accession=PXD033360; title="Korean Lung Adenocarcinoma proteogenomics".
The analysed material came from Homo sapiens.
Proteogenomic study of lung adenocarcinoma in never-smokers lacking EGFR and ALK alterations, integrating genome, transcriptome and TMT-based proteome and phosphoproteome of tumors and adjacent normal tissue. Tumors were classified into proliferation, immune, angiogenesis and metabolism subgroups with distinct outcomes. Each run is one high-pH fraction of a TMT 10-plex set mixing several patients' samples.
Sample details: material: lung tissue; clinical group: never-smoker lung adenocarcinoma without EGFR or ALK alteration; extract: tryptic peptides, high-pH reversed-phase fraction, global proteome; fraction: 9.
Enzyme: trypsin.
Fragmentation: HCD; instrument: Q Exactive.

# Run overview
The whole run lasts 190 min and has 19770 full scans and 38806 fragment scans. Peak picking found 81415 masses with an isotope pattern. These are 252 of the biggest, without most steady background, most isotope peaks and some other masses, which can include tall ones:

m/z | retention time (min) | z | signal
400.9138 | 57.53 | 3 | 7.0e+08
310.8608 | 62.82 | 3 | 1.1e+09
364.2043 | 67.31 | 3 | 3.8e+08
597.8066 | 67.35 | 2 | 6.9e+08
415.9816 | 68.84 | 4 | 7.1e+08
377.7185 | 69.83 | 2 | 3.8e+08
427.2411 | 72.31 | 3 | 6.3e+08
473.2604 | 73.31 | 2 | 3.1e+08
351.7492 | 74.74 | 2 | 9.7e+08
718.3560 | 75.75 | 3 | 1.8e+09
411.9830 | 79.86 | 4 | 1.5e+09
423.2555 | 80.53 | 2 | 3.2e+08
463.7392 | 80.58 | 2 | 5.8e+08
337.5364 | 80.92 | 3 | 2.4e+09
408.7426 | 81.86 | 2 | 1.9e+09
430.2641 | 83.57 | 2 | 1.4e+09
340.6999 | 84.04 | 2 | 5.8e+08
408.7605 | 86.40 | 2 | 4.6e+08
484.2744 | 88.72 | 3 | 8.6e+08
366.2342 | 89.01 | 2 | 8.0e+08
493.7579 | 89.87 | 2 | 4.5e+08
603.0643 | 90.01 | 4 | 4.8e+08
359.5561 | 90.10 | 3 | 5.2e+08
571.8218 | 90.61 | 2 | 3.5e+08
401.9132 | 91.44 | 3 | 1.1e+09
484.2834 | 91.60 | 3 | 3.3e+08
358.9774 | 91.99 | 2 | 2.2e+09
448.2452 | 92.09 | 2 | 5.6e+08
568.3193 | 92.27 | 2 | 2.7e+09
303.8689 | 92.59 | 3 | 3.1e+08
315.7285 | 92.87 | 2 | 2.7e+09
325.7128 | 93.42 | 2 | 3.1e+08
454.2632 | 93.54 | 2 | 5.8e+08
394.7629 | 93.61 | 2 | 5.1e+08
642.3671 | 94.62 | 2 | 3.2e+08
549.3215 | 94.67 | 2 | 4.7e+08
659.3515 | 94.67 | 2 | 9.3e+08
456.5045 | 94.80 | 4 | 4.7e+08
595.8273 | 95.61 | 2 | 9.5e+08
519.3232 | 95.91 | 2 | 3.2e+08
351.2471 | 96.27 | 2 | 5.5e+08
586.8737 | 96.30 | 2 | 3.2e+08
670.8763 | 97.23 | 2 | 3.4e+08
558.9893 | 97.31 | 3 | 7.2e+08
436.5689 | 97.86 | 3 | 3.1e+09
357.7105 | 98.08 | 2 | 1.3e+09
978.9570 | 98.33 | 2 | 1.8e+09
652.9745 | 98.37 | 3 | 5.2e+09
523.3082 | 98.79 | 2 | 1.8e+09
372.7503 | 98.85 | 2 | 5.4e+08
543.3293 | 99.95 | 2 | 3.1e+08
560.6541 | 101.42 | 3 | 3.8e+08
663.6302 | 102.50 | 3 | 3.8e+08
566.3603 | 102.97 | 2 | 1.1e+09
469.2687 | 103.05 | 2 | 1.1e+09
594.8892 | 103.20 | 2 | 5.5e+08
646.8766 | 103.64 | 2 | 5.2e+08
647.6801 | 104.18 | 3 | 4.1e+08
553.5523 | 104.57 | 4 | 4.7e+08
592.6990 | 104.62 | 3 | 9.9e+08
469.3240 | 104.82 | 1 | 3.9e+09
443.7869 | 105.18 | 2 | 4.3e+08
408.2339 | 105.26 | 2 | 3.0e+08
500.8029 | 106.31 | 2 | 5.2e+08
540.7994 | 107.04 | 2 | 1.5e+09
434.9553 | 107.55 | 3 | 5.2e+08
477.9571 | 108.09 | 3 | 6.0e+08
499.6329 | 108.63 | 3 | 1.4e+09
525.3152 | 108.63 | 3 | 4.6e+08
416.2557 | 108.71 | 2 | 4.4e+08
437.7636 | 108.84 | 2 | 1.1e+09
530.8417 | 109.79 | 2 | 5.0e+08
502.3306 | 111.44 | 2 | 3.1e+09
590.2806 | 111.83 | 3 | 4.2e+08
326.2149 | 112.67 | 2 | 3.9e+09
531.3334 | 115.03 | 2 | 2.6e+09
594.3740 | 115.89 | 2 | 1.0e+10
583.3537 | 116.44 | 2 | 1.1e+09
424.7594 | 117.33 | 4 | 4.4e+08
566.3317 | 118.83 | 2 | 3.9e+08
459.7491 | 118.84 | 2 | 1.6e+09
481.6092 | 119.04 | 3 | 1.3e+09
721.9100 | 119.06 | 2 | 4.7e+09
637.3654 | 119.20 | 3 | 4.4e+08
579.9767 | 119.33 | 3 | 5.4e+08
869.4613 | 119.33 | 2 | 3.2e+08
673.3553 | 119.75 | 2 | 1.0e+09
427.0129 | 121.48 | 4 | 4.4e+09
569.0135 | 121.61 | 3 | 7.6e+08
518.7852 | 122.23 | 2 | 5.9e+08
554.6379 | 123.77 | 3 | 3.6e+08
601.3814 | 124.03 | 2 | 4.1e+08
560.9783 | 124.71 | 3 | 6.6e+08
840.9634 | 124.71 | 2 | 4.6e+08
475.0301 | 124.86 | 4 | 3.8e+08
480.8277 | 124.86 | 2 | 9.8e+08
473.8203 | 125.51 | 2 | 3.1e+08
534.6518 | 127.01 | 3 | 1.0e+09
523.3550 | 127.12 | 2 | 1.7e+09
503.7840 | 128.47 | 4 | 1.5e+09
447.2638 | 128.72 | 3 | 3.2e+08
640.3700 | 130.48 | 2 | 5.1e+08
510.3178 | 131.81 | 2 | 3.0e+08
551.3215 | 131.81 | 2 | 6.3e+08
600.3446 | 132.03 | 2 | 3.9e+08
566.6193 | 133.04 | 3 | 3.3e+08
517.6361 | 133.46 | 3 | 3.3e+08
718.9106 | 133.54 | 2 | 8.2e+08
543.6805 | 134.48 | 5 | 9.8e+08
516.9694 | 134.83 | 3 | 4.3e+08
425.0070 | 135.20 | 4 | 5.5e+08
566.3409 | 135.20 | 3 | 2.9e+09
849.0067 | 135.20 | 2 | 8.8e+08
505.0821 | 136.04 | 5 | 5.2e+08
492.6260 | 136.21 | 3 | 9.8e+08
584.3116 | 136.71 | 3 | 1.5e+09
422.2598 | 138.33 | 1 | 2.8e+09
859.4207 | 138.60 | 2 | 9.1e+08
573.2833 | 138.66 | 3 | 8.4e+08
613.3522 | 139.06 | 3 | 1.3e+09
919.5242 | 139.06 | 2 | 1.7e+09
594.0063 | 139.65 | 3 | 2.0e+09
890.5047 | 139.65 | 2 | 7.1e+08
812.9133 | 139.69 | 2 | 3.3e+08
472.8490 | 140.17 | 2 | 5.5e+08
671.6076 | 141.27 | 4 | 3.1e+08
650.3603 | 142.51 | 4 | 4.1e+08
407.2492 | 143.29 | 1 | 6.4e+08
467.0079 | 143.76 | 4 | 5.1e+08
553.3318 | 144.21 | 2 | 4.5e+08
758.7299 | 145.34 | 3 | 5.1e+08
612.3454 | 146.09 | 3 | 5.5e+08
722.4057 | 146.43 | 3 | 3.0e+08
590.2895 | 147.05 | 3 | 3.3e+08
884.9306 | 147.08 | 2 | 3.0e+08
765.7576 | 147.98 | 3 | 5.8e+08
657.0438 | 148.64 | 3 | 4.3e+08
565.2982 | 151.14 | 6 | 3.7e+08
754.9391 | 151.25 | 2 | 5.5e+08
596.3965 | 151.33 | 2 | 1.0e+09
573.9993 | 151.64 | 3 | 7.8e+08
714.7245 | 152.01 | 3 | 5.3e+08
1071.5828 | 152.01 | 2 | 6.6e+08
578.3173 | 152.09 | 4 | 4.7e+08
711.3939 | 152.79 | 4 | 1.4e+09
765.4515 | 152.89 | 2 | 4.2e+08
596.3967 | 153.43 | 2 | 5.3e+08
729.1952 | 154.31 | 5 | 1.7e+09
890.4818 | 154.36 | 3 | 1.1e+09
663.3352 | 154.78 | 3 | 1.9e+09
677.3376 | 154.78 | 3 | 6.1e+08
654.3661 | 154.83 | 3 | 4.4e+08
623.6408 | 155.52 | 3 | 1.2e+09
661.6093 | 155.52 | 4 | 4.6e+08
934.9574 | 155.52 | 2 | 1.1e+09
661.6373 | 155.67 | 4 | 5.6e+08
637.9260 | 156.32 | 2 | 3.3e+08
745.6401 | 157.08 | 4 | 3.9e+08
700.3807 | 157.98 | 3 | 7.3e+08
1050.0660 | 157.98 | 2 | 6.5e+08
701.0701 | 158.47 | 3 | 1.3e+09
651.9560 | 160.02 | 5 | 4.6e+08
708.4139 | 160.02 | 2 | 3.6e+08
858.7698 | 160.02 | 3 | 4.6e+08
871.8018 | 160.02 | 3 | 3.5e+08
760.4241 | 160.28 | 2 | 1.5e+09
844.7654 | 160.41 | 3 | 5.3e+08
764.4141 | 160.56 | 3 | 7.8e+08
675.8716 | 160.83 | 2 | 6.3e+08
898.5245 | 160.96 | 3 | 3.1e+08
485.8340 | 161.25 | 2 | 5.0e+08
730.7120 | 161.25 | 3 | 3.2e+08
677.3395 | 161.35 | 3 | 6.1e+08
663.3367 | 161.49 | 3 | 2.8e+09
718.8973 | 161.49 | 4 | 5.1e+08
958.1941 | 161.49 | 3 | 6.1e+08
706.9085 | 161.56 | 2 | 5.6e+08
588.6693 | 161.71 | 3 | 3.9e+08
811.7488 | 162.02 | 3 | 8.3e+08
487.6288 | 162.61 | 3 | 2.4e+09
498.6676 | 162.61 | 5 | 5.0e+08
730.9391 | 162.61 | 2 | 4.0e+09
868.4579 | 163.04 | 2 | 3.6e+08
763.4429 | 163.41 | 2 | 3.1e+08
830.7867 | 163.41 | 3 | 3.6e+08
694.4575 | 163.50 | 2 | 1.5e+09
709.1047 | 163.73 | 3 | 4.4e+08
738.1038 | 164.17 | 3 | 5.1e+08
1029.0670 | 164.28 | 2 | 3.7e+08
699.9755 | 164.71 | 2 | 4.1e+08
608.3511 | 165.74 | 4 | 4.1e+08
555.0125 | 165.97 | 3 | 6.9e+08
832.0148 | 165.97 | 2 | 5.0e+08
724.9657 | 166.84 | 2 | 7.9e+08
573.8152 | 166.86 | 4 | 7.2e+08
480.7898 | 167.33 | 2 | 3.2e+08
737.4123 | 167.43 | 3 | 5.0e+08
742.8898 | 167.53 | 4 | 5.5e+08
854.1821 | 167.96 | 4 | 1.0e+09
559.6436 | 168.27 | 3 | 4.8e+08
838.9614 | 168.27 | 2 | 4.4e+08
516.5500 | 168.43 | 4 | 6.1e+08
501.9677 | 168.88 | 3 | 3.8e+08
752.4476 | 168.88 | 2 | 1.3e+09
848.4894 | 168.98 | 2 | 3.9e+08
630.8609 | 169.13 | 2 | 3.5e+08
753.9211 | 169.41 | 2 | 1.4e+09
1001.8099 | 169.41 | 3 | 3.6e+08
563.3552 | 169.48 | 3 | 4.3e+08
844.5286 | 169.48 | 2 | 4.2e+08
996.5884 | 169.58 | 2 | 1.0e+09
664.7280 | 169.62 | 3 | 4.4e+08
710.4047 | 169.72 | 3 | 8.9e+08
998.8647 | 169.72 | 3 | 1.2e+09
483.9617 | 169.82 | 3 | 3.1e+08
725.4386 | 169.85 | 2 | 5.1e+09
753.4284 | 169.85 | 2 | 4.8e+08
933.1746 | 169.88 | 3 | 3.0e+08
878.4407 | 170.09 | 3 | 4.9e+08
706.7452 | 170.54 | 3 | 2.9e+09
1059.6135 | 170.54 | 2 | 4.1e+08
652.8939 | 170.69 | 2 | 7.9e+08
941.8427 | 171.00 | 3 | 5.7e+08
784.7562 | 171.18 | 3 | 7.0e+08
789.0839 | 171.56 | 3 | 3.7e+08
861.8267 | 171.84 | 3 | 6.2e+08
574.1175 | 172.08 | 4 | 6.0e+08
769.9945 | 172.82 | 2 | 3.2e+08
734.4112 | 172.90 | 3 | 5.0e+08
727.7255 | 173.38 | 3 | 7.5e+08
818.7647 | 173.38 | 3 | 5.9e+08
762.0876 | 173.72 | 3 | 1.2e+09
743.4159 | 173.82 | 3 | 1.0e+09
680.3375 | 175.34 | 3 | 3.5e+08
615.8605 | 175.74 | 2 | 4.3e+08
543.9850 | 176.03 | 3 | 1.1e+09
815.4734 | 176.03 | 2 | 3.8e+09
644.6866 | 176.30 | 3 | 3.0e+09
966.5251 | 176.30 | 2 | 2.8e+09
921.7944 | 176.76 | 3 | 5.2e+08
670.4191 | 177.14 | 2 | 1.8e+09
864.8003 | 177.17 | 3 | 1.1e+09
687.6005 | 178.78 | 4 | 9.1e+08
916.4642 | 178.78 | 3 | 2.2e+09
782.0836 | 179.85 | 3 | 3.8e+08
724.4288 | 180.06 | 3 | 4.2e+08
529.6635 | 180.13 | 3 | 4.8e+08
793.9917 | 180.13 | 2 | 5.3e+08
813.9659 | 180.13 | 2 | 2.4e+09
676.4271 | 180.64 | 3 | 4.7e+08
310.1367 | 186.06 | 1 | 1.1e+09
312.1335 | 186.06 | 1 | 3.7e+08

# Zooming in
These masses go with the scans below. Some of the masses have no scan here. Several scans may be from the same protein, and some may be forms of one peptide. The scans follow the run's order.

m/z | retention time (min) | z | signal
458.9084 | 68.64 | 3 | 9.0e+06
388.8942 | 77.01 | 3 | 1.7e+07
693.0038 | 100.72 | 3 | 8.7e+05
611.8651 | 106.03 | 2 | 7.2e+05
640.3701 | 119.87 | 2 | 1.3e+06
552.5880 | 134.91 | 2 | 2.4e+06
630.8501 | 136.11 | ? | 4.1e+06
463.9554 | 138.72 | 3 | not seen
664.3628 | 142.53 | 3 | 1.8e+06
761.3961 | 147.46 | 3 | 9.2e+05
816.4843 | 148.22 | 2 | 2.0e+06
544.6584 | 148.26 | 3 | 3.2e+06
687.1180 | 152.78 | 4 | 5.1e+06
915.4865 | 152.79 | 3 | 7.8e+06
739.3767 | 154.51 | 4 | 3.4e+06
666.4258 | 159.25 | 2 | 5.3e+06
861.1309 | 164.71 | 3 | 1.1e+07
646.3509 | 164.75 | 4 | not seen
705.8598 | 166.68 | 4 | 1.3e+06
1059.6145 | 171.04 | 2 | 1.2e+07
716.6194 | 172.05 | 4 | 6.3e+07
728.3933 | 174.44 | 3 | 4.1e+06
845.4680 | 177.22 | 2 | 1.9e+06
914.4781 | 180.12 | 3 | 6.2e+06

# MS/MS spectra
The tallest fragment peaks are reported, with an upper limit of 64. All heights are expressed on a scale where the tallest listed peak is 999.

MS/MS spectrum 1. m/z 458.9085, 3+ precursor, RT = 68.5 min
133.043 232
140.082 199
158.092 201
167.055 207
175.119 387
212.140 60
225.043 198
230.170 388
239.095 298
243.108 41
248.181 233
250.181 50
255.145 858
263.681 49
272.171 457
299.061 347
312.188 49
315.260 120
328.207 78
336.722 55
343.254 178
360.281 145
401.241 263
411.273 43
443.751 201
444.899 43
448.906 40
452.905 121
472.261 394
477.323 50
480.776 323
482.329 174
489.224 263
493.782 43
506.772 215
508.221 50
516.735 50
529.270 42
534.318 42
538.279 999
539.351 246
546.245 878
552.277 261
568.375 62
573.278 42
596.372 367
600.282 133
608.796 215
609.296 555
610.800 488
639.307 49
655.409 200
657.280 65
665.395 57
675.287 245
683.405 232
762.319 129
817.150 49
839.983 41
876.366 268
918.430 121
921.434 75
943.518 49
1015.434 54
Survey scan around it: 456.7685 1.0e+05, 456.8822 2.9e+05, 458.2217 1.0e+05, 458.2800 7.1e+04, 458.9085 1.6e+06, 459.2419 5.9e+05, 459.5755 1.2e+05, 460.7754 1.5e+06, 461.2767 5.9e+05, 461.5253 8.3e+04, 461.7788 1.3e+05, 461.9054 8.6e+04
Peak assignments: 175.12 (y1 +R); 272.17 (y2 +P); 489.22 (y4 +GC[Carbamidomethyl]); 546.25 (y5 +G); 675.29 (y6 +E); 762.32 (y7 +S); 876.37 (y9 +GG); 516.74 (y10²⁺ +R); 343.25 (b1 +[TMT6plex]-I); 250.18 (b2²⁺ +R); 443.75 (b7²⁺); 943.52 (b8 +G); 472.26 (b8²⁺); 552.28 (b9²⁺ +C[Carbamidomethyl]); 158.09 (y1-NH3); 255.15 (y2-NH3); 657.28 (y6-H2O); 1015.43 (y10-NH3); 508.22 (y10-NH3²⁺); 482.33 (b2-NH3); 539.35 (b3-NH3); 596.37 (b4-NH3); 683.41 (b5-NH3); 315.26 (a1); 452.91 (precursor-H2O³⁺); 133.04 (Imm-C(cam)); 230.17 (whole tag)
Peptide call: [TMT6plex]-IRGGSEGGC[Carbamidomethyl]PR
Estimated confidence: very high

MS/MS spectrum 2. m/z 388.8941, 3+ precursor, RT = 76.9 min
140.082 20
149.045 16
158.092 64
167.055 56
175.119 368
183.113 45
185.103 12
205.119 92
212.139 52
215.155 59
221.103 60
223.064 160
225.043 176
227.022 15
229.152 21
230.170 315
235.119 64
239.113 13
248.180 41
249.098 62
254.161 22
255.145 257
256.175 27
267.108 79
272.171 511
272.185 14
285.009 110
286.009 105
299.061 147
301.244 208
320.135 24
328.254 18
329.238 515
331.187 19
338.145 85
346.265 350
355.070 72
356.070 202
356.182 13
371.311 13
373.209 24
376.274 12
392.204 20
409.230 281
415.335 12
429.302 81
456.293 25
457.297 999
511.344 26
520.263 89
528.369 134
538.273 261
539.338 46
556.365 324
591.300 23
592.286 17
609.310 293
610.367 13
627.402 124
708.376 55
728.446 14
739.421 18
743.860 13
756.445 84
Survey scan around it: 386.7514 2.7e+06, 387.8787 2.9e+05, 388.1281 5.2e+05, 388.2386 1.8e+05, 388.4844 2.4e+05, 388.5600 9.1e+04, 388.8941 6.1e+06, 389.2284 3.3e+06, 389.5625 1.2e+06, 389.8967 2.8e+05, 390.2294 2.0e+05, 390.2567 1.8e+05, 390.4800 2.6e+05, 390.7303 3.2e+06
Peak assignments: 175.12 (y1 +R); 272.17 (y2 +P); 409.23 (y3 +H); 205.12 (y3²⁺); 538.27 (y4 +E); 609.31 (y5 +A); 708.38 (y6 +V); 329.24 (b1 +[TMT6plex]-V); 457.30 (b2 +Q); 556.37 (b3 +V); 627.40 (b4 +A); 756.45 (b5 +E); 158.09 (y1-NH3); 254.16 (y2-H2O); 255.15 (y2-NH3); 392.20 (y3-NH3); 520.26 (y4-H2O); 591.30 (y5-H2O); 592.29 (y5-NH3); 539.34 (b3-NH3); 739.42 (b5-NH3); 301.24 (a1); 429.30 (a2); 528.37 (a3); 728.45 (a5); 235.12 (internal-HP); 239.11 (internal-EH-CO); 249.10 (internal-EH-H2O); 267.11 (internal-EH); 320.14 (internal-AEH-H2O); 338.15 (internal-AEH); 230.17 (whole tag)
Peptide call: [TMT6plex]-VQVAEHPR
Estimated confidence: very high

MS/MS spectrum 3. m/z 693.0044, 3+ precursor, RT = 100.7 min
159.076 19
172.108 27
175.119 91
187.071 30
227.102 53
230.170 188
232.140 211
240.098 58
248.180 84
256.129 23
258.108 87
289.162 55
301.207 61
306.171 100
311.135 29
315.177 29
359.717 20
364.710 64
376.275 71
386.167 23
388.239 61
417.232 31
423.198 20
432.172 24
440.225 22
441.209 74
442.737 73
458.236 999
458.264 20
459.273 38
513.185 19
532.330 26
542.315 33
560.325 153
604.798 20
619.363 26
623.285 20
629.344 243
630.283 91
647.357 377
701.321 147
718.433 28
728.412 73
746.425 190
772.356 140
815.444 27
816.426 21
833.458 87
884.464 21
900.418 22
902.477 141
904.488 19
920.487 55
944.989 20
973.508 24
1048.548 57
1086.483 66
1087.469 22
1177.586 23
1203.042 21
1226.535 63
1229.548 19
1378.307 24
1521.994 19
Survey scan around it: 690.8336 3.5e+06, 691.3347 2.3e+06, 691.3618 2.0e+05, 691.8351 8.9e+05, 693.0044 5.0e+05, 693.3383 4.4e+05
Peak assignments: 175.12 (y1 +R); 232.14 (y2 +G); 458.24 (y4 +PE); 630.28 (y6 +GD); 701.32 (y7 +A); 772.36 (y8 +A); 900.42 (y9 +Q); 1086.48 (y11 +GE); 301.21 (b1 +[TMT6plex]-A); 388.24 (b2 +S); 459.27 (b3 +A); 560.33 (b4 +T); 647.36 (b5 +S); 746.43 (b6 +V); 833.46 (b7 +S); 920.49 (b8 +S); 1048.55 (b10 +AG); 1177.59 (b11 +E); 440.23 (y4-H2O); 441.21 (y4-NH3); 1226.54 (y13-H2O); 542.32 (b4-H2O); 629.34 (b5-H2O); 728.41 (b6-H2O); 815.44 (b7-H2O); 902.48 (b8-H2O); 973.51 (b9-H2O); 532.33 (a4); 619.36 (a5); 718.43 (a6); 159.08 (internal-SA); 187.07 (internal-GE); 227.10 (internal-PE); 240.10 (internal-EQ-H2O); 258.11 (internal-EQ); 386.17 (internal-AGEQ); 230.17 (whole tag)
Peptide call: [TMT6plex]-ASATSVSSAGEQAAGDPEGR
Estimated confidence: very high

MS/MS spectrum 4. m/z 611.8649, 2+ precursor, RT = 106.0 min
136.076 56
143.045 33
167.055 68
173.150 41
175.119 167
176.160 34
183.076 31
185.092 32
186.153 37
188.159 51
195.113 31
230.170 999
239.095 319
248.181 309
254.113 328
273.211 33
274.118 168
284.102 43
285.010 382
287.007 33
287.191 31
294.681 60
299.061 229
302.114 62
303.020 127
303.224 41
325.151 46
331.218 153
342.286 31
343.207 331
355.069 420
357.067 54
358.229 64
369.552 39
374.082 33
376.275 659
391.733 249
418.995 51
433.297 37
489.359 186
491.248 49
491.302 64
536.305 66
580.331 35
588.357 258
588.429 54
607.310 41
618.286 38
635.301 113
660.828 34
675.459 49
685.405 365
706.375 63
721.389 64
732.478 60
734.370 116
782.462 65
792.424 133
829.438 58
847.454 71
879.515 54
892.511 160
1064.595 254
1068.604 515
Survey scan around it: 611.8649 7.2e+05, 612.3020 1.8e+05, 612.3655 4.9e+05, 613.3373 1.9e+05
Peak assignments: 376.28 (y1 +K[TMT6plex]); 489.36 (y2 +L); 588.43 (y3 +V); 675.46 (y4 +S); 732.48 (y5 +G); 892.51 (y6 +C[Carbamidomethyl]); 331.22 (b1 +[TMT6plex]-T); 491.25 (b2 +C[Carbamidomethyl]); 635.30 (b4 +GS); 734.37 (b5 +V); 847.45 (b6 +L); 358.23 (y5-NH3²⁺); 829.44 (b6-H2O); 303.22 (a1); 607.31 (a4); 706.38 (a5); 230.17 (whole tag)
Peptide call: [TMT6plex]-TC[Carbamidomethyl]GSVLK[TMT6plex]
Estimated confidence: very high

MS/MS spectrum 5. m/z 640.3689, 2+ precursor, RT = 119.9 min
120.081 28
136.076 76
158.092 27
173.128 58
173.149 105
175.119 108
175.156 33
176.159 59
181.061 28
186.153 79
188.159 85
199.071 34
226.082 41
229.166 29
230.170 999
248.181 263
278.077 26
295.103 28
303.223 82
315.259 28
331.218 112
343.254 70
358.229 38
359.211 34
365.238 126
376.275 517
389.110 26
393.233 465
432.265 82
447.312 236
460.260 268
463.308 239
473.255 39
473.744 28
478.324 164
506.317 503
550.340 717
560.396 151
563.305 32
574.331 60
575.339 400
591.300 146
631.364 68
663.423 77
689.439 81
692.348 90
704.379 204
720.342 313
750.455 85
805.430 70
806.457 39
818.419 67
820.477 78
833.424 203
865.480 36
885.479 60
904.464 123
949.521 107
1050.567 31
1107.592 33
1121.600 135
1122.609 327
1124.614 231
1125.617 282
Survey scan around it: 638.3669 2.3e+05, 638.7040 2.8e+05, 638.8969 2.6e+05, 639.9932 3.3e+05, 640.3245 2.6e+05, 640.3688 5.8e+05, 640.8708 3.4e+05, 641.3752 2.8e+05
Peak assignments: 376.28 (y1 +K[TMT6plex]); 447.31 (y2 +A); 560.40 (y3 +I); 689.44 (y4 +E); 820.48 (y5 +M); 949.52 (y6 +E); 331.22 (b1 +[TMT6plex]-T); 460.26 (b2 +E); 591.30 (b3 +M); 720.34 (b4 +E); 833.42 (b5 +I); 904.46 (b6 +A); 303.22 (a1); 432.27 (a2); 563.31 (a3); 692.35 (a4); 805.43 (a5); 631.36 (precursor-H2O²⁺); 230.17 (whole tag)
Peptide call: [TMT6plex]-TEMEIAK[TMT6plex]
Estimated confidence: very high

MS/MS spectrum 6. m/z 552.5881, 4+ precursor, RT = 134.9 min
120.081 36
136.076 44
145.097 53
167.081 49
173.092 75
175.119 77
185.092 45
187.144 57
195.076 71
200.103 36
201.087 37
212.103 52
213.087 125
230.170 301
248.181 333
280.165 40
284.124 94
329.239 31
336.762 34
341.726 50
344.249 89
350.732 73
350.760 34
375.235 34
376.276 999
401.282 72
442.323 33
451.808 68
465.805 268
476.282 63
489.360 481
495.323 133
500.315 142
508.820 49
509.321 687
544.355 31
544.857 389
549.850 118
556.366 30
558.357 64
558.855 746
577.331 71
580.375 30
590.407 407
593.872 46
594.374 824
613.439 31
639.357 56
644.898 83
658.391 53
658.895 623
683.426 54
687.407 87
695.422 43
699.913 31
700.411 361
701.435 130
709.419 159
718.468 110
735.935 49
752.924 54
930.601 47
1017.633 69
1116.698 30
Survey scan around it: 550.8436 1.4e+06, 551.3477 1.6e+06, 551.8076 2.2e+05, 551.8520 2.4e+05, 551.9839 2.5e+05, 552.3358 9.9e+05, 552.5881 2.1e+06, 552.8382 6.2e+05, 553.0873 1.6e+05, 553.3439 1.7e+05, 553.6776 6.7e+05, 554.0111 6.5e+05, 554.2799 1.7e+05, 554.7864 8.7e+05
Peak assignments: 376.28 (y1 +K[TMT6plex]); 489.36 (y2 +I); 590.41 (y3 +T); 718.47 (y4 +Q); 350.76 (b2²⁺ +[TMT6plex]-K[TMT6plex]I); 401.28 (b3²⁺ +T); 930.60 (b4 +E); 465.81 (b4²⁺); 1017.63 (b5 +S); 509.32 (b5²⁺); 1116.70 (b6 +V); 558.86 (b6²⁺); 594.37 (b7²⁺ +A); 658.90 (b8²⁺ +E); 709.42 (b9²⁺ +T); 701.44 (y4-NH3); 350.73 (y4-H2O²⁺); 500.32 (b5-H2O²⁺); 549.85 (b6-H2O²⁺); 700.41 (b9-H2O²⁺); 735.94 (b10-H2O²⁺); 145.10 (internal-TA-CO); 173.09 (internal-TA); 200.10 (internal-AQ); 201.09 (internal-AE); 230.17 (whole tag)
Peptide call: [TMT6plex]-K[TMT6plex]ITESVAETAQTIK[TMT6plex] picked at isotope +1
Estimated confidence: very high

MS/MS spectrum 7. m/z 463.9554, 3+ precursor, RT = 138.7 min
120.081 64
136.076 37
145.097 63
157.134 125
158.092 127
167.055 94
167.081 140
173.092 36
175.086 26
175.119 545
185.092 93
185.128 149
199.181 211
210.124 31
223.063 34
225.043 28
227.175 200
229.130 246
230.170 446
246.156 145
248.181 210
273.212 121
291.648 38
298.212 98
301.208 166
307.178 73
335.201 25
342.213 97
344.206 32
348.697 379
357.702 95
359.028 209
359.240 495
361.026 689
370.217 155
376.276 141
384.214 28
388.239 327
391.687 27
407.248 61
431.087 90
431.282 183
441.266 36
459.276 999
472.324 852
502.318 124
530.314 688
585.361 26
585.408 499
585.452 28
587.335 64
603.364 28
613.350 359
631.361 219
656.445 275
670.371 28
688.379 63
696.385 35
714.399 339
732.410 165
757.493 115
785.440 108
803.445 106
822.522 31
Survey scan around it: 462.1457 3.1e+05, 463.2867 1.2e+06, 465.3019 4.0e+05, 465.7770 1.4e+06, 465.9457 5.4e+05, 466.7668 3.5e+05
Peak assignments: 175.12 (y1 +R); 246.16 (y2 +A); 359.24 (y3 +I); 472.32 (y4 +L); 585.41 (y5 +I); 656.45 (y6 +A); 757.49 (y7 +T); 301.21 (b1 +[TMT6plex]-A); 388.24 (b2 +S); 459.28 (b3 +A); 530.31 (b4 +A); 631.36 (b5 +T); 732.41 (b6 +T); 803.45 (b7 +A); 158.09 (y1-NH3); 229.13 (y2-NH3); 342.21 (y3-NH3); 441.27 (b3-H2O); 613.35 (b5-H2O); 714.40 (b6-H2O); 785.44 (b7-H2O); 273.21 (a1); 431.28 (a3); 502.32 (a4); 603.36 (a5); 145.10 (internal-AT-CO); 157.13 (internal-AI-CO); 173.09 (internal-AT); 185.13 (internal-AI); 199.18 (internal-IL-CO); 227.18 (internal-IL); 298.21 (internal-AIL); 230.17 (whole tag)
Peptide call: [TMT6plex]-ASAATTAILIAR picked at isotope +2
Estimated confidence: very high

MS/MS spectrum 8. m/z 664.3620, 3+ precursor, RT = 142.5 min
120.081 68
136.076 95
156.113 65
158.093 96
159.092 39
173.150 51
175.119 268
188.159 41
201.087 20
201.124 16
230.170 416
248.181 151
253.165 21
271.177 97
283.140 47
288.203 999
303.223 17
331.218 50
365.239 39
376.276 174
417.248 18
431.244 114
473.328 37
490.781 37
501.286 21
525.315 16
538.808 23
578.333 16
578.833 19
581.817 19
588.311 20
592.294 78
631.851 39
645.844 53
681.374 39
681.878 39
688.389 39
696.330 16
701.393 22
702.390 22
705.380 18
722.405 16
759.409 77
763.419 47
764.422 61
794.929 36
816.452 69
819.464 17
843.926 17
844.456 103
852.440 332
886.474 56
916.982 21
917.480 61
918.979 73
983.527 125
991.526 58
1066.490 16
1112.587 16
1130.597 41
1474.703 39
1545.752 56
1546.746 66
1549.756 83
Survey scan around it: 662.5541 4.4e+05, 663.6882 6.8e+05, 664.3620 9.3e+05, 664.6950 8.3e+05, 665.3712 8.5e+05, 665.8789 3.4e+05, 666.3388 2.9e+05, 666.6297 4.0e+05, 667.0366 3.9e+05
Peak assignments: 175.12 (y1 +R); 288.20 (y2 +L); 588.31 (y5 +NAD); 701.39 (y6 +L); 886.47 (y8 +GQ); 983.53 (y9 +P); 1130.60 (y10 +F); 331.22 (b1 +[TMT6plex]-T); 592.29 (b3 +TC[Carbamidomethyl]); 705.38 (b4 +L); 431.24 (b5²⁺ +R); 581.82 (b8²⁺ +FPG); 645.84 (b9²⁺ +Q); 702.39 (b10²⁺ +L); 759.41 (b11²⁺ +N); 794.93 (b12²⁺ +A); 852.44 (b13²⁺ +D); 158.09 (y1-NH3); 271.18 (y2-NH3); 1112.59 (y10-H2O); 844.46 (b5-NH3); 991.53 (b6-NH3); 843.93 (b13-NH3²⁺); 303.22 (a1); 283.14 (internal-PGQ); 120.08 (Imm-F); 230.17 (whole tag)
Peptide call: [TMT6plex]-TTC[Carbamidomethyl]LRFPGQLNADLR
Estimated confidence: very high

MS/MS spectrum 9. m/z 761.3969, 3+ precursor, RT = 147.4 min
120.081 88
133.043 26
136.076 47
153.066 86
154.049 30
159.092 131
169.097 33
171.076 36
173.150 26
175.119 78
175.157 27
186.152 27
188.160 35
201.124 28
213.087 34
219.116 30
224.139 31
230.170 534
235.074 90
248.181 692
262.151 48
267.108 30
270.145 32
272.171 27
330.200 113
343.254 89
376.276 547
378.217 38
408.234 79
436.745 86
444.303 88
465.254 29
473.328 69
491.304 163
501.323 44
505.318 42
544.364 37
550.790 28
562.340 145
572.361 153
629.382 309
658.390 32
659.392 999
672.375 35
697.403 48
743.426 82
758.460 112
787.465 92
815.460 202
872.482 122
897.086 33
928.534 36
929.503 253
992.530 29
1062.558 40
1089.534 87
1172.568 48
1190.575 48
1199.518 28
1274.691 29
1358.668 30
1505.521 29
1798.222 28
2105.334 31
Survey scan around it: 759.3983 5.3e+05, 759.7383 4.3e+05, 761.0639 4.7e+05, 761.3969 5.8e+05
Peak assignments: 376.28 (y1 +K[TMT6plex]); 491.30 (y2 +D); 562.34 (y3 +A); 659.39 (y4 +P); 330.20 (y4²⁺); 758.46 (y5 +V); 992.53 (y7 +SM[Oxidation]); 343.25 (b1 +[TMT6plex]-L); 444.30 (b2 +T); 501.32 (b3 +G); 572.36 (b4 +A); 629.38 (b5 +G); 815.46 (b6 +W); 872.48 (b7 +G); 929.50 (b8 +G); 1089.53 (b9 +C[Carbamidomethyl]); 1190.58 (b10 +T); 928.53 (y7-CH4SO); 1172.57 (b10-H2O); 1358.67 (b12-H2O); 473.33 (a3); 544.36 (a4); 787.47 (a6); 169.10 (internal-PA); 201.12 (internal-TV); 235.07 (internal-SM[Oxidation]); 133.04 (Imm-C(cam)); 159.09 (Imm-W); 230.17 (whole tag)
Peptide call: [TMT6plex]-LTGAGWGGC[Carbamidomethyl]TVSM[Oxidation]VPADK[TMT6plex] picked at isotope +1
Estimated confidence: very high

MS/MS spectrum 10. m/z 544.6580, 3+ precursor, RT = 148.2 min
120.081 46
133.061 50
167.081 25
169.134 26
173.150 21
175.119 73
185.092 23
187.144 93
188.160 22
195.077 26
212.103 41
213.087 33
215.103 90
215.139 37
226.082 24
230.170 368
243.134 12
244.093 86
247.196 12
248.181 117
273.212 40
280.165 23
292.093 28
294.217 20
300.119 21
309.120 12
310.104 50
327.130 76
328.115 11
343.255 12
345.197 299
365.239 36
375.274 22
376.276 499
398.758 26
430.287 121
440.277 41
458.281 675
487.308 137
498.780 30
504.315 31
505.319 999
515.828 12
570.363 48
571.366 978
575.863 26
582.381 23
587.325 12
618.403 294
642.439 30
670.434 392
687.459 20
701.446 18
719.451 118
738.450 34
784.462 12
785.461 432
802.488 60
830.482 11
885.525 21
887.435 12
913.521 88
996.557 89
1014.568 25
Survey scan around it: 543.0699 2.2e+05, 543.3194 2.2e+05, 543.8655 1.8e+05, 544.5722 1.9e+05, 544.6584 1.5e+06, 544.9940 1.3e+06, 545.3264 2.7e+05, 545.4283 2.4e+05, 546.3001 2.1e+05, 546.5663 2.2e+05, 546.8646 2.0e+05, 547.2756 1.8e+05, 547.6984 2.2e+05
Peak assignments: 376.28 (y1 +K[TMT6plex]); 505.32 (y2 +E); 618.40 (y3 +I); 719.45 (y4 +T); 345.20 (b1 +[TMT6plex]-D); 458.28 (b2 +L); 571.37 (b3 +I); 670.43 (b4 +V); 785.46 (b5 +D); 913.52 (b6 +Q); 1014.57 (b7 +T); 487.31 (y2-H2O); 701.45 (y4-H2O); 830.48 (y5-NH3); 996.56 (b7-H2O); 430.29 (a2); 642.44 (a4); 885.53 (a6); 187.14 (internal-TI-CO); 215.10 (internal-VD); 215.14 (internal-TI); 243.13 (internal-IE); 244.09 (internal-DQ); 230.17 (whole tag)
Peptide call: [TMT6plex]-DLIVDQTIEK[TMT6plex]
Estimated confidence: high
Also possible: [TMT6plex]-DLLVDQTIEK[TMT6plex] [very low]
The sequence fits with Ile and with Leu.

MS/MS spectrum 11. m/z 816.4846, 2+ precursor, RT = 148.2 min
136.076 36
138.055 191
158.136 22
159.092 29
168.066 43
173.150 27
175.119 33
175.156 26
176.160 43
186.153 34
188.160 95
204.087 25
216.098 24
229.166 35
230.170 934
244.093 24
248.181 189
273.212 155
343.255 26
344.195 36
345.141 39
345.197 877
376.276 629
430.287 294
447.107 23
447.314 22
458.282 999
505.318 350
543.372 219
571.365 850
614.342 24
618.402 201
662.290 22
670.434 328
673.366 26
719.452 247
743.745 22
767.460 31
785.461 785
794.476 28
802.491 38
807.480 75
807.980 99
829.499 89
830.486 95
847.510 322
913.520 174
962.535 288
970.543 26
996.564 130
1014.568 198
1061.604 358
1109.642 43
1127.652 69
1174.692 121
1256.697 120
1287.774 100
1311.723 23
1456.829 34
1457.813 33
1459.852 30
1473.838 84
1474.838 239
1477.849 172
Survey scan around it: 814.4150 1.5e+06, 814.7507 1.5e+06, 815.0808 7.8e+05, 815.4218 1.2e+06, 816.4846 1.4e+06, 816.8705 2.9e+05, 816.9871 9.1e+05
Same neutral mass as scan 10, in a different charge state and at about the same time. Shared peaks include that scan's b4, b5, b6, b7, y1, y2, y3 and y4.
Peak assignments: 376.28 (y1 +K[TMT6plex]); 505.32 (y2 +E); 618.40 (y3 +I); 719.45 (y4 +T); 847.51 (y5 +Q); 962.54 (y6 +D); 1061.60 (y7 +V); 1174.69 (y8 +I); 1287.77 (y9 +L); 345.20 (b1 +[TMT6plex]-D); 458.28 (b2 +L); 571.37 (b3 +I); 670.43 (b4 +V); 785.46 (b5 +D); 913.52 (b6 +Q); 1014.57 (b7 +T); 1127.65 (b8 +I); 1256.70 (b9 +E); 829.50 (y5-H2O); 830.49 (y5-NH3); 996.56 (b7-H2O); 1109.64 (b8-H2O); 430.29 (a2); 543.37 (a3); 807.48 (precursor-H2O²⁺); 807.98 (precursor-NH3²⁺); 216.10 (internal-DQ-CO); 244.09 (internal-DQ); 345.14 (internal-DQT); 230.17 (whole tag)
Peptide call: [TMT6plex]-DLIVDQTIEK[TMT6plex]
Estimated confidence: high
Also possible: [TMT6plex]-DLLVDQTIEK[TMT6plex] [very low]
The sequence fits with Ile and with Leu.

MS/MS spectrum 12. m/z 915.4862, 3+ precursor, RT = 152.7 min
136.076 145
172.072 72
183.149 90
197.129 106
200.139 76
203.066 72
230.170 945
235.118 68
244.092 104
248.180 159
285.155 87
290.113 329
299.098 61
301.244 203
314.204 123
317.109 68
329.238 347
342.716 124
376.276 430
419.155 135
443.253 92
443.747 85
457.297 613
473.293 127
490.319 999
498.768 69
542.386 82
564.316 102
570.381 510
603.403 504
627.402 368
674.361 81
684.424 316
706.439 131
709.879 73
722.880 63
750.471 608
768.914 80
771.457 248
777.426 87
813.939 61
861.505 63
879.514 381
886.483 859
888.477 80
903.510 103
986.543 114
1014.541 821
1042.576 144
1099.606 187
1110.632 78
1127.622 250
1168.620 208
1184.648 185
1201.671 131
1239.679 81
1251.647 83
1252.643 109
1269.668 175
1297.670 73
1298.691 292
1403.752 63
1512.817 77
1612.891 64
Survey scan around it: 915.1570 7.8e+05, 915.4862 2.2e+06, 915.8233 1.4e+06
Peak assignments: 376.28 (y1 +K[TMT6plex]); 490.32 (y2 +N); 603.40 (y3 +I); 750.47 (y4 +F); 879.51 (y5 +E); 1042.58 (y6 +Y); 1099.61 (y7 +G); 329.24 (b1 +[TMT6plex]-V); 457.30 (b2 +Q); 570.38 (b3 +L); 627.40 (b4 +G); 684.42 (b5 +G); 771.46 (b6 +S); 886.48 (b7 +D); 1014.54 (b8 +Q); 1127.62 (b9 +L); 1184.65 (b10 +G); 1298.69 (b11 +N); 473.29 (y2-NH3); 861.51 (y5-H2O); 1168.62 (y8-H2O); 1269.67 (y9-CH4SO); 301.24 (a1); 542.39 (a3); 986.54 (a8); 172.07 (internal-GN); 203.07 (internal-SD); 244.09 (internal-DQ); 285.16 (internal-LGN); 317.11 (internal-GGSD); 136.08 (Imm-Y); 230.17 (whole tag)
Peptide call: [TMT6plex]-VQLGGSDQLGNIM[Oxidation]SGYEFINK[TMT6plex]
Estimated confidence: very high

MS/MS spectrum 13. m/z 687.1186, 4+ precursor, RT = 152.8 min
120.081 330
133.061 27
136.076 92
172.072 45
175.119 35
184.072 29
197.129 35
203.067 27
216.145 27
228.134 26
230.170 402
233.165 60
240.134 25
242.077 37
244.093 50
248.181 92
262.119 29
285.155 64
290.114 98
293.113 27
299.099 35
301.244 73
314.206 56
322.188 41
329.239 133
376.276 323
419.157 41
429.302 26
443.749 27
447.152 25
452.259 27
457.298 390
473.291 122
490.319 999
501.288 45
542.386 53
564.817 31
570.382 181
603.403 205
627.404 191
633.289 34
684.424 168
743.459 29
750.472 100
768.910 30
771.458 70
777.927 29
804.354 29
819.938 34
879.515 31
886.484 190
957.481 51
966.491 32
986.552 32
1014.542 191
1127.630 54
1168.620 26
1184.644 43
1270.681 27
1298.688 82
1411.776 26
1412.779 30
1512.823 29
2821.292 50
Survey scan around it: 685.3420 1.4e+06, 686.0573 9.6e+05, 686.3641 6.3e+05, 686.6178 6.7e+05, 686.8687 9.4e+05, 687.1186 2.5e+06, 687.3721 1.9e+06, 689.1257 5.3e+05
Peak assignments: 376.28 (y1 +K[TMT6plex]); 490.32 (y2 +N); 603.40 (y3 +I); 750.47 (y4 +F); 879.52 (y5 +E); 329.24 (b1 +[TMT6plex]-V); 457.30 (b2 +Q); 570.38 (b3 +L); 627.40 (b4 +G); 684.42 (b5 +G); 771.46 (b6 +S); 886.48 (b7 +D); 1014.54 (b8 +Q); 1127.63 (b9 +L); 1184.64 (b10 +G); 1298.69 (b11 +N); 1411.78 (b12 +I); 473.29 (y2-NH3); 1168.62 (y8-H2O); 301.24 (a1); 429.30 (a2); 542.39 (a3); 743.46 (a6); 986.55 (a8); 172.07 (internal-GN); 203.07 (internal-SD); 228.13 (internal-NI); 244.09 (internal-DQ); 285.16 (internal-LGN); 293.11 (internal-YE); 120.08 (Imm-F); 136.08 (Imm-Y); 230.17 (whole tag); 1412.78 (b12+i)
Peptide call: [TMT6plex]-VQLGGSDQLGNIM[Oxidation]SGYEFINK[TMT6plex] picked at isotope +1
Estimated confidence: high

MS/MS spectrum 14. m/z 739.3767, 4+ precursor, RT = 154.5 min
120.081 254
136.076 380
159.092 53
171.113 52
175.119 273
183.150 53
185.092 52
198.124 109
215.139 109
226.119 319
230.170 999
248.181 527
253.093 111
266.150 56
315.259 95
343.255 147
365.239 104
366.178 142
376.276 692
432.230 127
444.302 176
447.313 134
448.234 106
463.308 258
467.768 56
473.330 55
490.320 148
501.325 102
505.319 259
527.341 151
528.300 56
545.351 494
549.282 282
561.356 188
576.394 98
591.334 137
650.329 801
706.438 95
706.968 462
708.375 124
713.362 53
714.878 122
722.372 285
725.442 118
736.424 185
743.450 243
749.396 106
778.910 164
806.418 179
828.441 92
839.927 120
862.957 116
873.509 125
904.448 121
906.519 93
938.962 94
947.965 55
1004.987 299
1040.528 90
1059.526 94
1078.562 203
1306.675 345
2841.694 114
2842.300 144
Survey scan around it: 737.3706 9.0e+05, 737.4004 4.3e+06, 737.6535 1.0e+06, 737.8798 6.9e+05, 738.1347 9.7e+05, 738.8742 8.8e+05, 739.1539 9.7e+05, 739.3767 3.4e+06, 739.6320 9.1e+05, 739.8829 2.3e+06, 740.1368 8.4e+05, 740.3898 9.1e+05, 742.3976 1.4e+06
Peak assignments: 175.12 (y1 +R); 448.23 (y3 +C[Carbamidomethyl]L); 549.28 (y4 +T); 650.33 (y5 +T); 749.40 (y6 +V); 806.42 (y7 +G); 938.96 (y17²⁺); 343.26 (b1 +[TMT6plex]-L); 444.30 (b2 +T); 545.35 (b3 +T); 743.45 (b5 +PT); 906.52 (b6 +Y); 1078.56 (b8 +GD); 1306.68 (b10 +LN[Deamidated]); 722.37 (b11²⁺ +H); 778.91 (b12²⁺ +L); 828.44 (b13²⁺ +V); 527.34 (b3-H2O); 725.44 (b5-H2O); 713.36 (b11-H2O²⁺); 862.96 (b14-H2O²⁺); 315.26 (a1); 253.09 (internal-N[Deamidated]H); 366.18 (internal-LN[Deamidated]H); 136.08 (Imm-Y); 230.17 (whole tag)
Peptide call: [TMT6plex]-LTTPTYGDLN[Deamidated]HLVSATM[Oxidation]SGVTTC[Carbamidomethyl]LR
Estimated confidence: very high

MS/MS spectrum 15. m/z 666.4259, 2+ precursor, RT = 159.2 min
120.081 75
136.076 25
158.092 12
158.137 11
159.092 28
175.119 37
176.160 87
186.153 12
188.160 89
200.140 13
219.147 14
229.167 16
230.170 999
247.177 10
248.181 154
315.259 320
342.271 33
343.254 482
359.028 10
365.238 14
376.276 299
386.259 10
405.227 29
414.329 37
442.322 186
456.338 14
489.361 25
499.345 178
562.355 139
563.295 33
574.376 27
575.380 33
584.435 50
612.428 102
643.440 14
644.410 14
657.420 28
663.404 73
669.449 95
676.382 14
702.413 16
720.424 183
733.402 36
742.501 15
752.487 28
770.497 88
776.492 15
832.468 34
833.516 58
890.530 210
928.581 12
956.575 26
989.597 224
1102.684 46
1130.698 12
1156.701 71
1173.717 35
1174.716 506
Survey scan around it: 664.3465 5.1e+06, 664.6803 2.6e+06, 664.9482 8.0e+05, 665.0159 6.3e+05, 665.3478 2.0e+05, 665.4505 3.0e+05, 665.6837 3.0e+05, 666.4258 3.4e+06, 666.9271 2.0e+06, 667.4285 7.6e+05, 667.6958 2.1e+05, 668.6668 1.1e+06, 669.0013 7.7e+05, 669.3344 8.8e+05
Peak assignments: 376.28 (y1 +K[TMT6plex]); 562.36 (y2 +W); 663.40 (y3 +T); 720.42 (y4 +G); 833.52 (y5 +L); 890.53 (y6 +G); 989.60 (y7 +V); 343.25 (b1 +[TMT6plex]-I); 442.32 (b2 +V); 499.35 (b3 +G); 612.43 (b4 +L); 669.45 (b5 +G); 770.50 (b6 +T); 956.58 (b7 +W); 702.41 (y4-H2O); 752.49 (b6-H2O); 315.26 (a1); 414.33 (a2); 584.44 (a4); 742.50 (a6); 928.58 (a7); 657.42 (precursor-H2O²⁺); 159.09 (Imm-W); 230.17 (whole tag)
Peptide call: [TMT6plex]-IVGLGTWK[TMT6plex]
Estimated confidence: very high

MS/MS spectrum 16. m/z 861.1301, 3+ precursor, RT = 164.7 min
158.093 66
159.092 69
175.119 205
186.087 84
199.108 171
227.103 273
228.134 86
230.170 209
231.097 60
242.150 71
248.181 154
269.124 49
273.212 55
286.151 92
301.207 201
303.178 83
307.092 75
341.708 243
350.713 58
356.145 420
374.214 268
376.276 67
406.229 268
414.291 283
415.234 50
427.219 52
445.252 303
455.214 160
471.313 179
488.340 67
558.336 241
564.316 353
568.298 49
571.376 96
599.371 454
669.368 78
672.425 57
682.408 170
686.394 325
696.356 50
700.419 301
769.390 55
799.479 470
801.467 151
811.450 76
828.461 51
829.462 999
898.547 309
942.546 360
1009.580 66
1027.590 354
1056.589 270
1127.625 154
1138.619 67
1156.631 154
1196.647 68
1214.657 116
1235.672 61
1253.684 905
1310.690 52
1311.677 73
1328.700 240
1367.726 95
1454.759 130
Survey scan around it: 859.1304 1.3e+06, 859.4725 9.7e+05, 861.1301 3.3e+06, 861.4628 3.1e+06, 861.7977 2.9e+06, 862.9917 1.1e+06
Peak assignments: 175.12 (y1 +R); 303.18 (y2 +Q); 374.21 (y3 +A); 445.25 (y4 +A); 558.34 (y5 +L); 686.39 (y6 +Q); 799.48 (y7 +L); 898.55 (y8 +V); 1027.59 (y9 +E); 1156.63 (y10 +E); 1253.68 (y11 +P); 1367.73 (y12 +N); 1454.76 (y13 +S); 301.21 (b1 +[TMT6plex]-A); 414.29 (b2 +I); 471.31 (b3 +G); 599.37 (b4 +Q); 700.42 (b5 +T); 829.46 (b6 +E); 942.55 (b7 +L); 1056.59 (b8 +N); 1127.63 (b9 +A); 1214.66 (b10 +S); 1328.70 (b11 +N); 158.09 (y1-NH3); 286.15 (y2-NH3); 669.37 (y6-NH3); 1009.58 (y9-H2O); 1138.62 (y10-H2O); 1235.67 (y11-H2O); 682.41 (b5-H2O); 811.45 (b6-H2O); 1196.65 (b10-H2O); 1310.69 (b11-H2O); 1311.68 (b11-NH3); 273.21 (a1); 571.38 (a4); 672.43 (a5); 801.47 (a6); 186.09 (internal-GQ); 199.11 (internal-PE-CO); 227.10 (internal-PE); 228.13 (internal-LN); 231.10 (internal-TE); 242.15 (internal-LQ); 356.15 (internal-PEE); 455.21 (internal-PEEV); 568.30 (internal-PEEVL); 696.36 (internal-PEEVLQ); 230.17 (whole tag)
Peptide call: [TMT6plex]-AIGQTELNASNPEEVLQLAAQR
Estimated confidence: very high

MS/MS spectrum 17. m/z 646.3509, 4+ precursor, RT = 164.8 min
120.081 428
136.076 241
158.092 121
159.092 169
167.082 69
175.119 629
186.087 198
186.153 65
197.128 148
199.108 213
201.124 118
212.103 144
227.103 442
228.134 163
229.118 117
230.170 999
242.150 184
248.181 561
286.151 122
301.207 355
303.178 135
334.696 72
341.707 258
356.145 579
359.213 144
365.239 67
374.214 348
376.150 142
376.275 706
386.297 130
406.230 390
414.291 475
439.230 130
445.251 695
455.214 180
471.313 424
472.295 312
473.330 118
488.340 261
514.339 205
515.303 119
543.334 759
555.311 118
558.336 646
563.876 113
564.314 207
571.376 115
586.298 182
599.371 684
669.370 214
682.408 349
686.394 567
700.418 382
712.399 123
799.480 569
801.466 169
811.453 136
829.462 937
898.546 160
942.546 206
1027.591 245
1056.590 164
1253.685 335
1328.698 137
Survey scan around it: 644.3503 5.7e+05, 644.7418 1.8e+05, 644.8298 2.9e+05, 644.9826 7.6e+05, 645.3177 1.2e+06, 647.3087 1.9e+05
Peak assignments: 175.12 (y1 +R); 303.18 (y2 +Q); 374.21 (y3 +A); 445.25 (y4 +A); 558.34 (y5 +L); 686.39 (y6 +Q); 799.48 (y7 +L); 898.55 (y8 +V); 1027.59 (y9 +E); 1253.69 (y11 +PE); 301.21 (b1 +[TMT6plex]-A); 414.29 (b2 +I); 471.31 (b3 +G); 599.37 (b4 +Q); 700.42 (b5 +T); 829.46 (b6 +E); 942.55 (b7 +L); 1056.59 (b8 +N); 1328.70 (b11 +ASN); 158.09 (y1-NH3); 286.15 (y2-NH3); 669.37 (y6-NH3); 682.41 (b5-H2O); 811.45 (b6-H2O); 386.30 (a2); 571.38 (a4); 801.47 (a6); 186.09 (internal-GQ); 199.11 (internal-PE-CO); 201.12 (internal-EV-CO); 212.10 (internal-NP); 227.10 (internal-PE); 228.13 (internal-LN); 229.12 (internal-EV); 242.15 (internal-LQ); 356.15 (internal-PEE); 455.21 (internal-PEEV); 230.17 (whole tag)
Peptide call: [TMT6plex]-AIGQTELNASNPEEVLQLAAQR picked at isotope +1
Estimated confidence: very high

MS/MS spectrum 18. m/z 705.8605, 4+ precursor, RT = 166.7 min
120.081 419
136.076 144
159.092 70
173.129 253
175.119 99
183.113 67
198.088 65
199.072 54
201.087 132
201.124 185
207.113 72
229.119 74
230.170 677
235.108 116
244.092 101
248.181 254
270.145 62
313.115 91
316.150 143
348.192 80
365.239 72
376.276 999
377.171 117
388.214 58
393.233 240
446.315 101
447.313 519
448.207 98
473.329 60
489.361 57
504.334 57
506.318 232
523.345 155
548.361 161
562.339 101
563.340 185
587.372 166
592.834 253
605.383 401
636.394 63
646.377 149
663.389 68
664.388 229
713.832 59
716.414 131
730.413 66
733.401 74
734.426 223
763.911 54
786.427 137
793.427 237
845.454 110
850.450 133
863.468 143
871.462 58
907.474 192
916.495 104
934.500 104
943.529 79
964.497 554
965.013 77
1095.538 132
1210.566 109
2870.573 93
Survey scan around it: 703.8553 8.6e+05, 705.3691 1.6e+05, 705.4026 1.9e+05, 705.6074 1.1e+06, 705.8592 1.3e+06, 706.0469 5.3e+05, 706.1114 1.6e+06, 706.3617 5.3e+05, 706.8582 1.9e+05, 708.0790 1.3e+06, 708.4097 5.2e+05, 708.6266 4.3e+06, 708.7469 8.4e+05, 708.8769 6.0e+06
Peak assignments: 376.28 (y1 +K[TMT6plex]); 447.31 (y2 +A); 548.36 (y3 +T); 605.38 (y4 +G); 734.43 (y5 +E); 863.47 (y6 +E); 934.50 (y7 +A); 393.23 (b1 +[TMT6plex]-Y); 506.32 (b2 +I); 563.34 (b3 +G); 664.39 (b4 +T); 793.43 (b5 +E); 850.45 (b6 +G); 907.47 (b7 +G); 964.50 (b8 +G); 1095.54 (b9 +M); 1210.57 (b10 +D); 587.37 (y4-H2O); 716.41 (y5-H2O); 845.45 (y6-H2O); 916.50 (y7-H2O); 646.38 (b4-H2O); 365.24 (a1); 636.39 (a4); 173.13 (internal-SI-CO); 183.11 (internal-SI-H2O); 201.09 (internal-AE); 201.12 (internal-SI); 207.11 (internal-SF-CO); 235.11 (internal-SF); 244.09 (internal-DQ); 348.19 (internal-ISF); 120.08 (Imm-F); 136.08 (Imm-Y); 230.17 (whole tag)
Peptide call: [TMT6plex]-YIGTEGGGMDQSISFLAEEGTAK[TMT6plex] picked at isotope +1
Estimated confidence: very high

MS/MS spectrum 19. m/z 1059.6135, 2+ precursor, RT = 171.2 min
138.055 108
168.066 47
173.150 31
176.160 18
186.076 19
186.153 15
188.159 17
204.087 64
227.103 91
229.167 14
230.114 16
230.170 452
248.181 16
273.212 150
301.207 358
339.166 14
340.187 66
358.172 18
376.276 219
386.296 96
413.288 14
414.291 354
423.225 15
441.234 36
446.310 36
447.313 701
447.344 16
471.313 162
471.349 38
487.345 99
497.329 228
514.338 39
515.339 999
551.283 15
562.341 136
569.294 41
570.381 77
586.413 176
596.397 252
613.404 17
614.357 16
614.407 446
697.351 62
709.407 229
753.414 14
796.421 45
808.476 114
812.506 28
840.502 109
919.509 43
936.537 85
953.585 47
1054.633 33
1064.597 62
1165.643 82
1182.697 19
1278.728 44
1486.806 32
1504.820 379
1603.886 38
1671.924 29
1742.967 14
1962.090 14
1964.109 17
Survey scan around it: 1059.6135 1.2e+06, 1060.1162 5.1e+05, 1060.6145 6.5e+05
Peak assignments: 376.28 (y1 +K[TMT6plex]); 447.31 (y2 +A); 562.34 (y3 +D); 709.41 (y4 +F); 808.48 (y5 +V); 936.54 (y6 +Q); 1064.60 (y7 +Q); 1165.64 (y8 +T); 1278.73 (y9 +L); 1504.82 (y11 +PE); 1603.89 (y12 +V); 301.21 (b1 +[TMT6plex]-A); 414.29 (b2 +L); 515.34 (b3 +T); 614.41 (b4 +V); 840.50 (b6 +PE); 953.59 (b7 +L); 1054.63 (b8 +T); 1182.70 (b9 +Q); 1671.92 (b13); 1742.97 (b14 +A); 919.51 (y6-NH3); 1486.81 (y11-H2O); 497.33 (b3-H2O); 596.40 (b4-H2O); 273.21 (a1); 386.30 (a2); 487.35 (a3); 586.41 (a4); 812.51 (a6); 227.10 (internal-PE); 230.11 (internal-TQ); 340.19 (internal-PEL); 358.17 (internal-TQQ); 441.23 (internal-PELT); 569.29 (internal-PELTQ); 697.35 (internal-PELTQQ); 230.17 (whole tag)
Peptide call: [TMT6plex]-ALTVPELTQQVFDAK[TMT6plex]
Estimated confidence: very high

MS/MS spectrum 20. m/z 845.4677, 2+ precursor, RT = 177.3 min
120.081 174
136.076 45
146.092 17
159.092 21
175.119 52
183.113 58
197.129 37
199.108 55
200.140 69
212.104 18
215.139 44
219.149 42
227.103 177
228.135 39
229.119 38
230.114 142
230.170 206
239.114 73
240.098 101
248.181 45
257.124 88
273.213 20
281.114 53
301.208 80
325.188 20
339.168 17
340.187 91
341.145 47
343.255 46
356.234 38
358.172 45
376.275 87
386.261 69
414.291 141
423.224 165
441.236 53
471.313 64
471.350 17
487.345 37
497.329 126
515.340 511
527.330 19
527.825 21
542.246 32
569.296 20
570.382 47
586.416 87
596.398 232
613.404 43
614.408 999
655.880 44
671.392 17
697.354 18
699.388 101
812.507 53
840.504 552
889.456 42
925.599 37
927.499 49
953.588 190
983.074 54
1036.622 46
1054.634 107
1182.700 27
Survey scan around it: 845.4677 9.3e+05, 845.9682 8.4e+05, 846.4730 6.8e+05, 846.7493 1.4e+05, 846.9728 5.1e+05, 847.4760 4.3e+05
Relative to scan 19, this peptide measures about 428.29 Da lighter. The peaks in common include scan 19's b1, b2, b3, b4, b6, b7, b8 and b9. Shifted by that mass: scan 19's y4 to 281.11 (y2 here).
Peak assignments: 281.11 (y2 +FD); 301.21 (b1 +[TMT6plex]-A); 414.29 (b2 +L); 515.34 (b3 +T); 614.41 (b4 +V); 840.50 (b6 +PE); 953.59 (b7 +L); 1054.63 (b8 +T); 1182.70 (b9 +Q); 497.33 (b3-H2O); 596.40 (b4-H2O); 1036.62 (b8-H2O); 273.21 (a1); 487.35 (a3); 586.42 (a4); 812.51 (a6); 925.60 (a7); 197.13 (internal-VP); 199.11 (internal-PE-CO); 200.14 (internal-QV-CO); 212.10 (internal-TQ-H2O); 215.14 (internal-LT); 227.10 (internal-PE); 228.14 (internal-QV); 230.11 (internal-TQ); 257.12 (internal-QQ); 340.19 (internal-PEL); 358.17 (internal-TQQ); 441.24 (internal-PELT); 569.30 (internal-PELTQ); 697.35 (internal-PELTQQ); 120.08 (Imm-F); 230.17 (whole tag)
Peptide call: [TMT6plex]-ALTVPELTQQVFD
Estimated confidence: very high

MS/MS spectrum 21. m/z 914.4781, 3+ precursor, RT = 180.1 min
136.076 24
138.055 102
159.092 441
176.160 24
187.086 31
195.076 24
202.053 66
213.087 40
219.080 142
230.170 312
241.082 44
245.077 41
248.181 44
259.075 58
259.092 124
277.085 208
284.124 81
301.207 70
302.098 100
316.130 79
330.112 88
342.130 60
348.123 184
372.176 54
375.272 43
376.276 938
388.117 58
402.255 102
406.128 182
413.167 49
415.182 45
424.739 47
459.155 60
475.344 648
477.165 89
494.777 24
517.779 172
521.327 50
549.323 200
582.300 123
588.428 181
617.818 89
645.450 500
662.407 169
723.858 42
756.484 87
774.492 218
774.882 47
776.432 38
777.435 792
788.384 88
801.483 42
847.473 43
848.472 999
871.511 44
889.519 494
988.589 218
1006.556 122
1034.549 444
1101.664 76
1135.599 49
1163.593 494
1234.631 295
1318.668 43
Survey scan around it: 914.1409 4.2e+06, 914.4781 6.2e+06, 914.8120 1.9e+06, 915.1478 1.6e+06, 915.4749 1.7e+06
Peak assignments: 376.28 (y1 +K[TMT6plex]); 475.34 (y2 +V); 588.43 (y3 +L); 645.45 (y4 +G); 774.49 (y5 +E); 889.52 (y6 +D); 988.59 (y7 +V); 1101.66 (y8 +L); 301.21 (b1 +[TMT6plex]-A); 402.26 (b2 +T); 549.32 (b3 +F); 662.41 (b4 +L); 777.44 (b5 +D); 848.47 (b6 +A); 1034.55 (b7 +W); 1163.59 (b8 +E); 1234.63 (b9 +A); 756.48 (y5-H2O); 871.51 (y6-H2O); 521.33 (a3); 1006.56 (a7); 1135.60 (a8); 219.08 (internal-AM[Oxidation]); 241.08 (internal-EE-H2O); 245.08 (internal-DE); 259.08 (internal-M[Oxidation]E-H2O); 259.09 (internal-EE); 277.09 (internal-M[Oxidation]E); 302.10 (internal-DEG); 316.13 (internal-WE); 330.11 (internal-EAM[Oxidation]-H2O); 348.12 (internal-EAM[Oxidation]); 372.18 (internal-EEL); 388.12 (internal-M[Oxidation]EE-H2O); 406.13 (internal-M[Oxidation]EE); 415.18 (internal-DEGL); 477.17 (internal-EAM[Oxidation]E); 159.09 (Imm-W); 230.17 (whole tag)
Peptide call: [TMT6plex]-ATFLDAWEAM[Oxidation]EELVDEGLVK[TMT6plex] picked at isotope +1
Estimated confidence: very high

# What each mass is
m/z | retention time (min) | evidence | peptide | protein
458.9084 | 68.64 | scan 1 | [TMT6plex]-IRGGSEGGC[Carbamidomethyl]PR | SDF2L1
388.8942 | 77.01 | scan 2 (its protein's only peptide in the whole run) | [TMT6plex]-VQVAEHPR | GALK2 (rests on one peptide)
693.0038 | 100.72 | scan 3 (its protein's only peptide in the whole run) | [TMT6plex]-ASATSVSSAGEQAAGDPEGR | PANK2 (rests on one peptide)
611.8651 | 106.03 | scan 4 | [TMT6plex]-TC[Carbamidomethyl]GSVLK[TMT6plex] | SDF2L1
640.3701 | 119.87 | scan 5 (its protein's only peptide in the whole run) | [TMT6plex]-TEMEIAK[TMT6plex] | LMOD1 (rests on one peptide)
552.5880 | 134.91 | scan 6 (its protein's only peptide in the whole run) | [TMT6plex]-K[TMT6plex]ITESVAETAQTIK[TMT6plex] picked at isotope +1 | SYAP1 (rests on one peptide)
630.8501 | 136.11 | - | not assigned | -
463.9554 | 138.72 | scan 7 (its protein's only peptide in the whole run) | [TMT6plex]-ASAATTAILIAR picked at isotope +2 | SERPINE2 (rests on one peptide)
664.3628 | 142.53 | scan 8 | [TMT6plex]-TTC[Carbamidomethyl]LRFPGQLNADLR | TUBB (or a close relative)
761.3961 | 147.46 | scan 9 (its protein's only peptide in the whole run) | [TMT6plex]-LTGAGWGGC[Carbamidomethyl]TVSM[Oxidation]VPADK[TMT6plex] picked at isotope +1 | GALK2 (rests on one peptide)
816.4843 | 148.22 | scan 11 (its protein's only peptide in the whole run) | [TMT6plex]-DLIVDQTIEK[TMT6plex] | NUMB (or a close relative) (rests on one peptide)
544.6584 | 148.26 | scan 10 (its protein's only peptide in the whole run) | [TMT6plex]-DLIVDQTIEK[TMT6plex] | NUMB (or a close relative) (rests on one peptide)
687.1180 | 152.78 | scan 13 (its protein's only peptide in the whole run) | [TMT6plex]-VQLGGSDQLGNIM[Oxidation]SGYEFINK[TMT6plex] picked at isotope +1 | YARS2 (rests on one peptide)
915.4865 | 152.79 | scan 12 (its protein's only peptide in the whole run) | [TMT6plex]-VQLGGSDQLGNIM[Oxidation]SGYEFINK[TMT6plex] | YARS2 (rests on one peptide)
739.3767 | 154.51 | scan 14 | [TMT6plex]-LTTPTYGDLN[Deamidated]HLVSATM[Oxidation]SGVTTC[Carbamidomethyl]LR | TUBB (or a close relative)
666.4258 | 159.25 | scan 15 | [TMT6plex]-IVGLGTWK[TMT6plex] | AKR1B10
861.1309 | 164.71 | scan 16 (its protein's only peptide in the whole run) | [TMT6plex]-AIGQTELNASNPEEVLQLAAQR | INTS8 (rests on one peptide)
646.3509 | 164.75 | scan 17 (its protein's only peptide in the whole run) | [TMT6plex]-AIGQTELNASNPEEVLQLAAQR picked at isotope +1 | INTS8 (rests on one peptide)
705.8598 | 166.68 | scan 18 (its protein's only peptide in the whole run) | [TMT6plex]-YIGTEGGGMDQSISFLAEEGTAK[TMT6plex] picked at isotope +1 | GALK2 (rests on one peptide)
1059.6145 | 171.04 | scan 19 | [TMT6plex]-ALTVPELTQQVFDAK[TMT6plex] | TUBB
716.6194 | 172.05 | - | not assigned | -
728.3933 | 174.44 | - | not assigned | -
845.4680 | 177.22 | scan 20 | [TMT6plex]-ALTVPELTQQVFD | TUBB
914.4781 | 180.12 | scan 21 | [TMT6plex]-ATFLDAWEAM[Oxidation]EELVDEGLVK[TMT6plex] picked at isotope +1 | AKR1B10

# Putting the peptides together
- Scans 1 and 4: 2 peptides of Stromal cell-derived factor 2-like protein 1 (SDF2L1, Q9HCN8). These scans cover residues 37-43 and 84-94 of its 221 residues.
- Scans 2, 9 and 18: 3 peptides of N-acetylgalactosamine kinase (GALK2, Q01415). These scans cover residues 11-18, 181-203 and 399-416 of its 458 residues.
- Scans 8, 14, 19 and 20: 4 peptides of Tubulin beta chain (TUBB, P07437). These scans cover residues 217-251 and 283-297 of its 444 residues. 2 of the peptides could also come from a close relative.
- Scans 15 and 21: 2 peptides of Aldo-keto reductase family 1 member B10 (AKR1B10, O60218). These scans cover residues 15-22 and 136-155 of its 316 residues.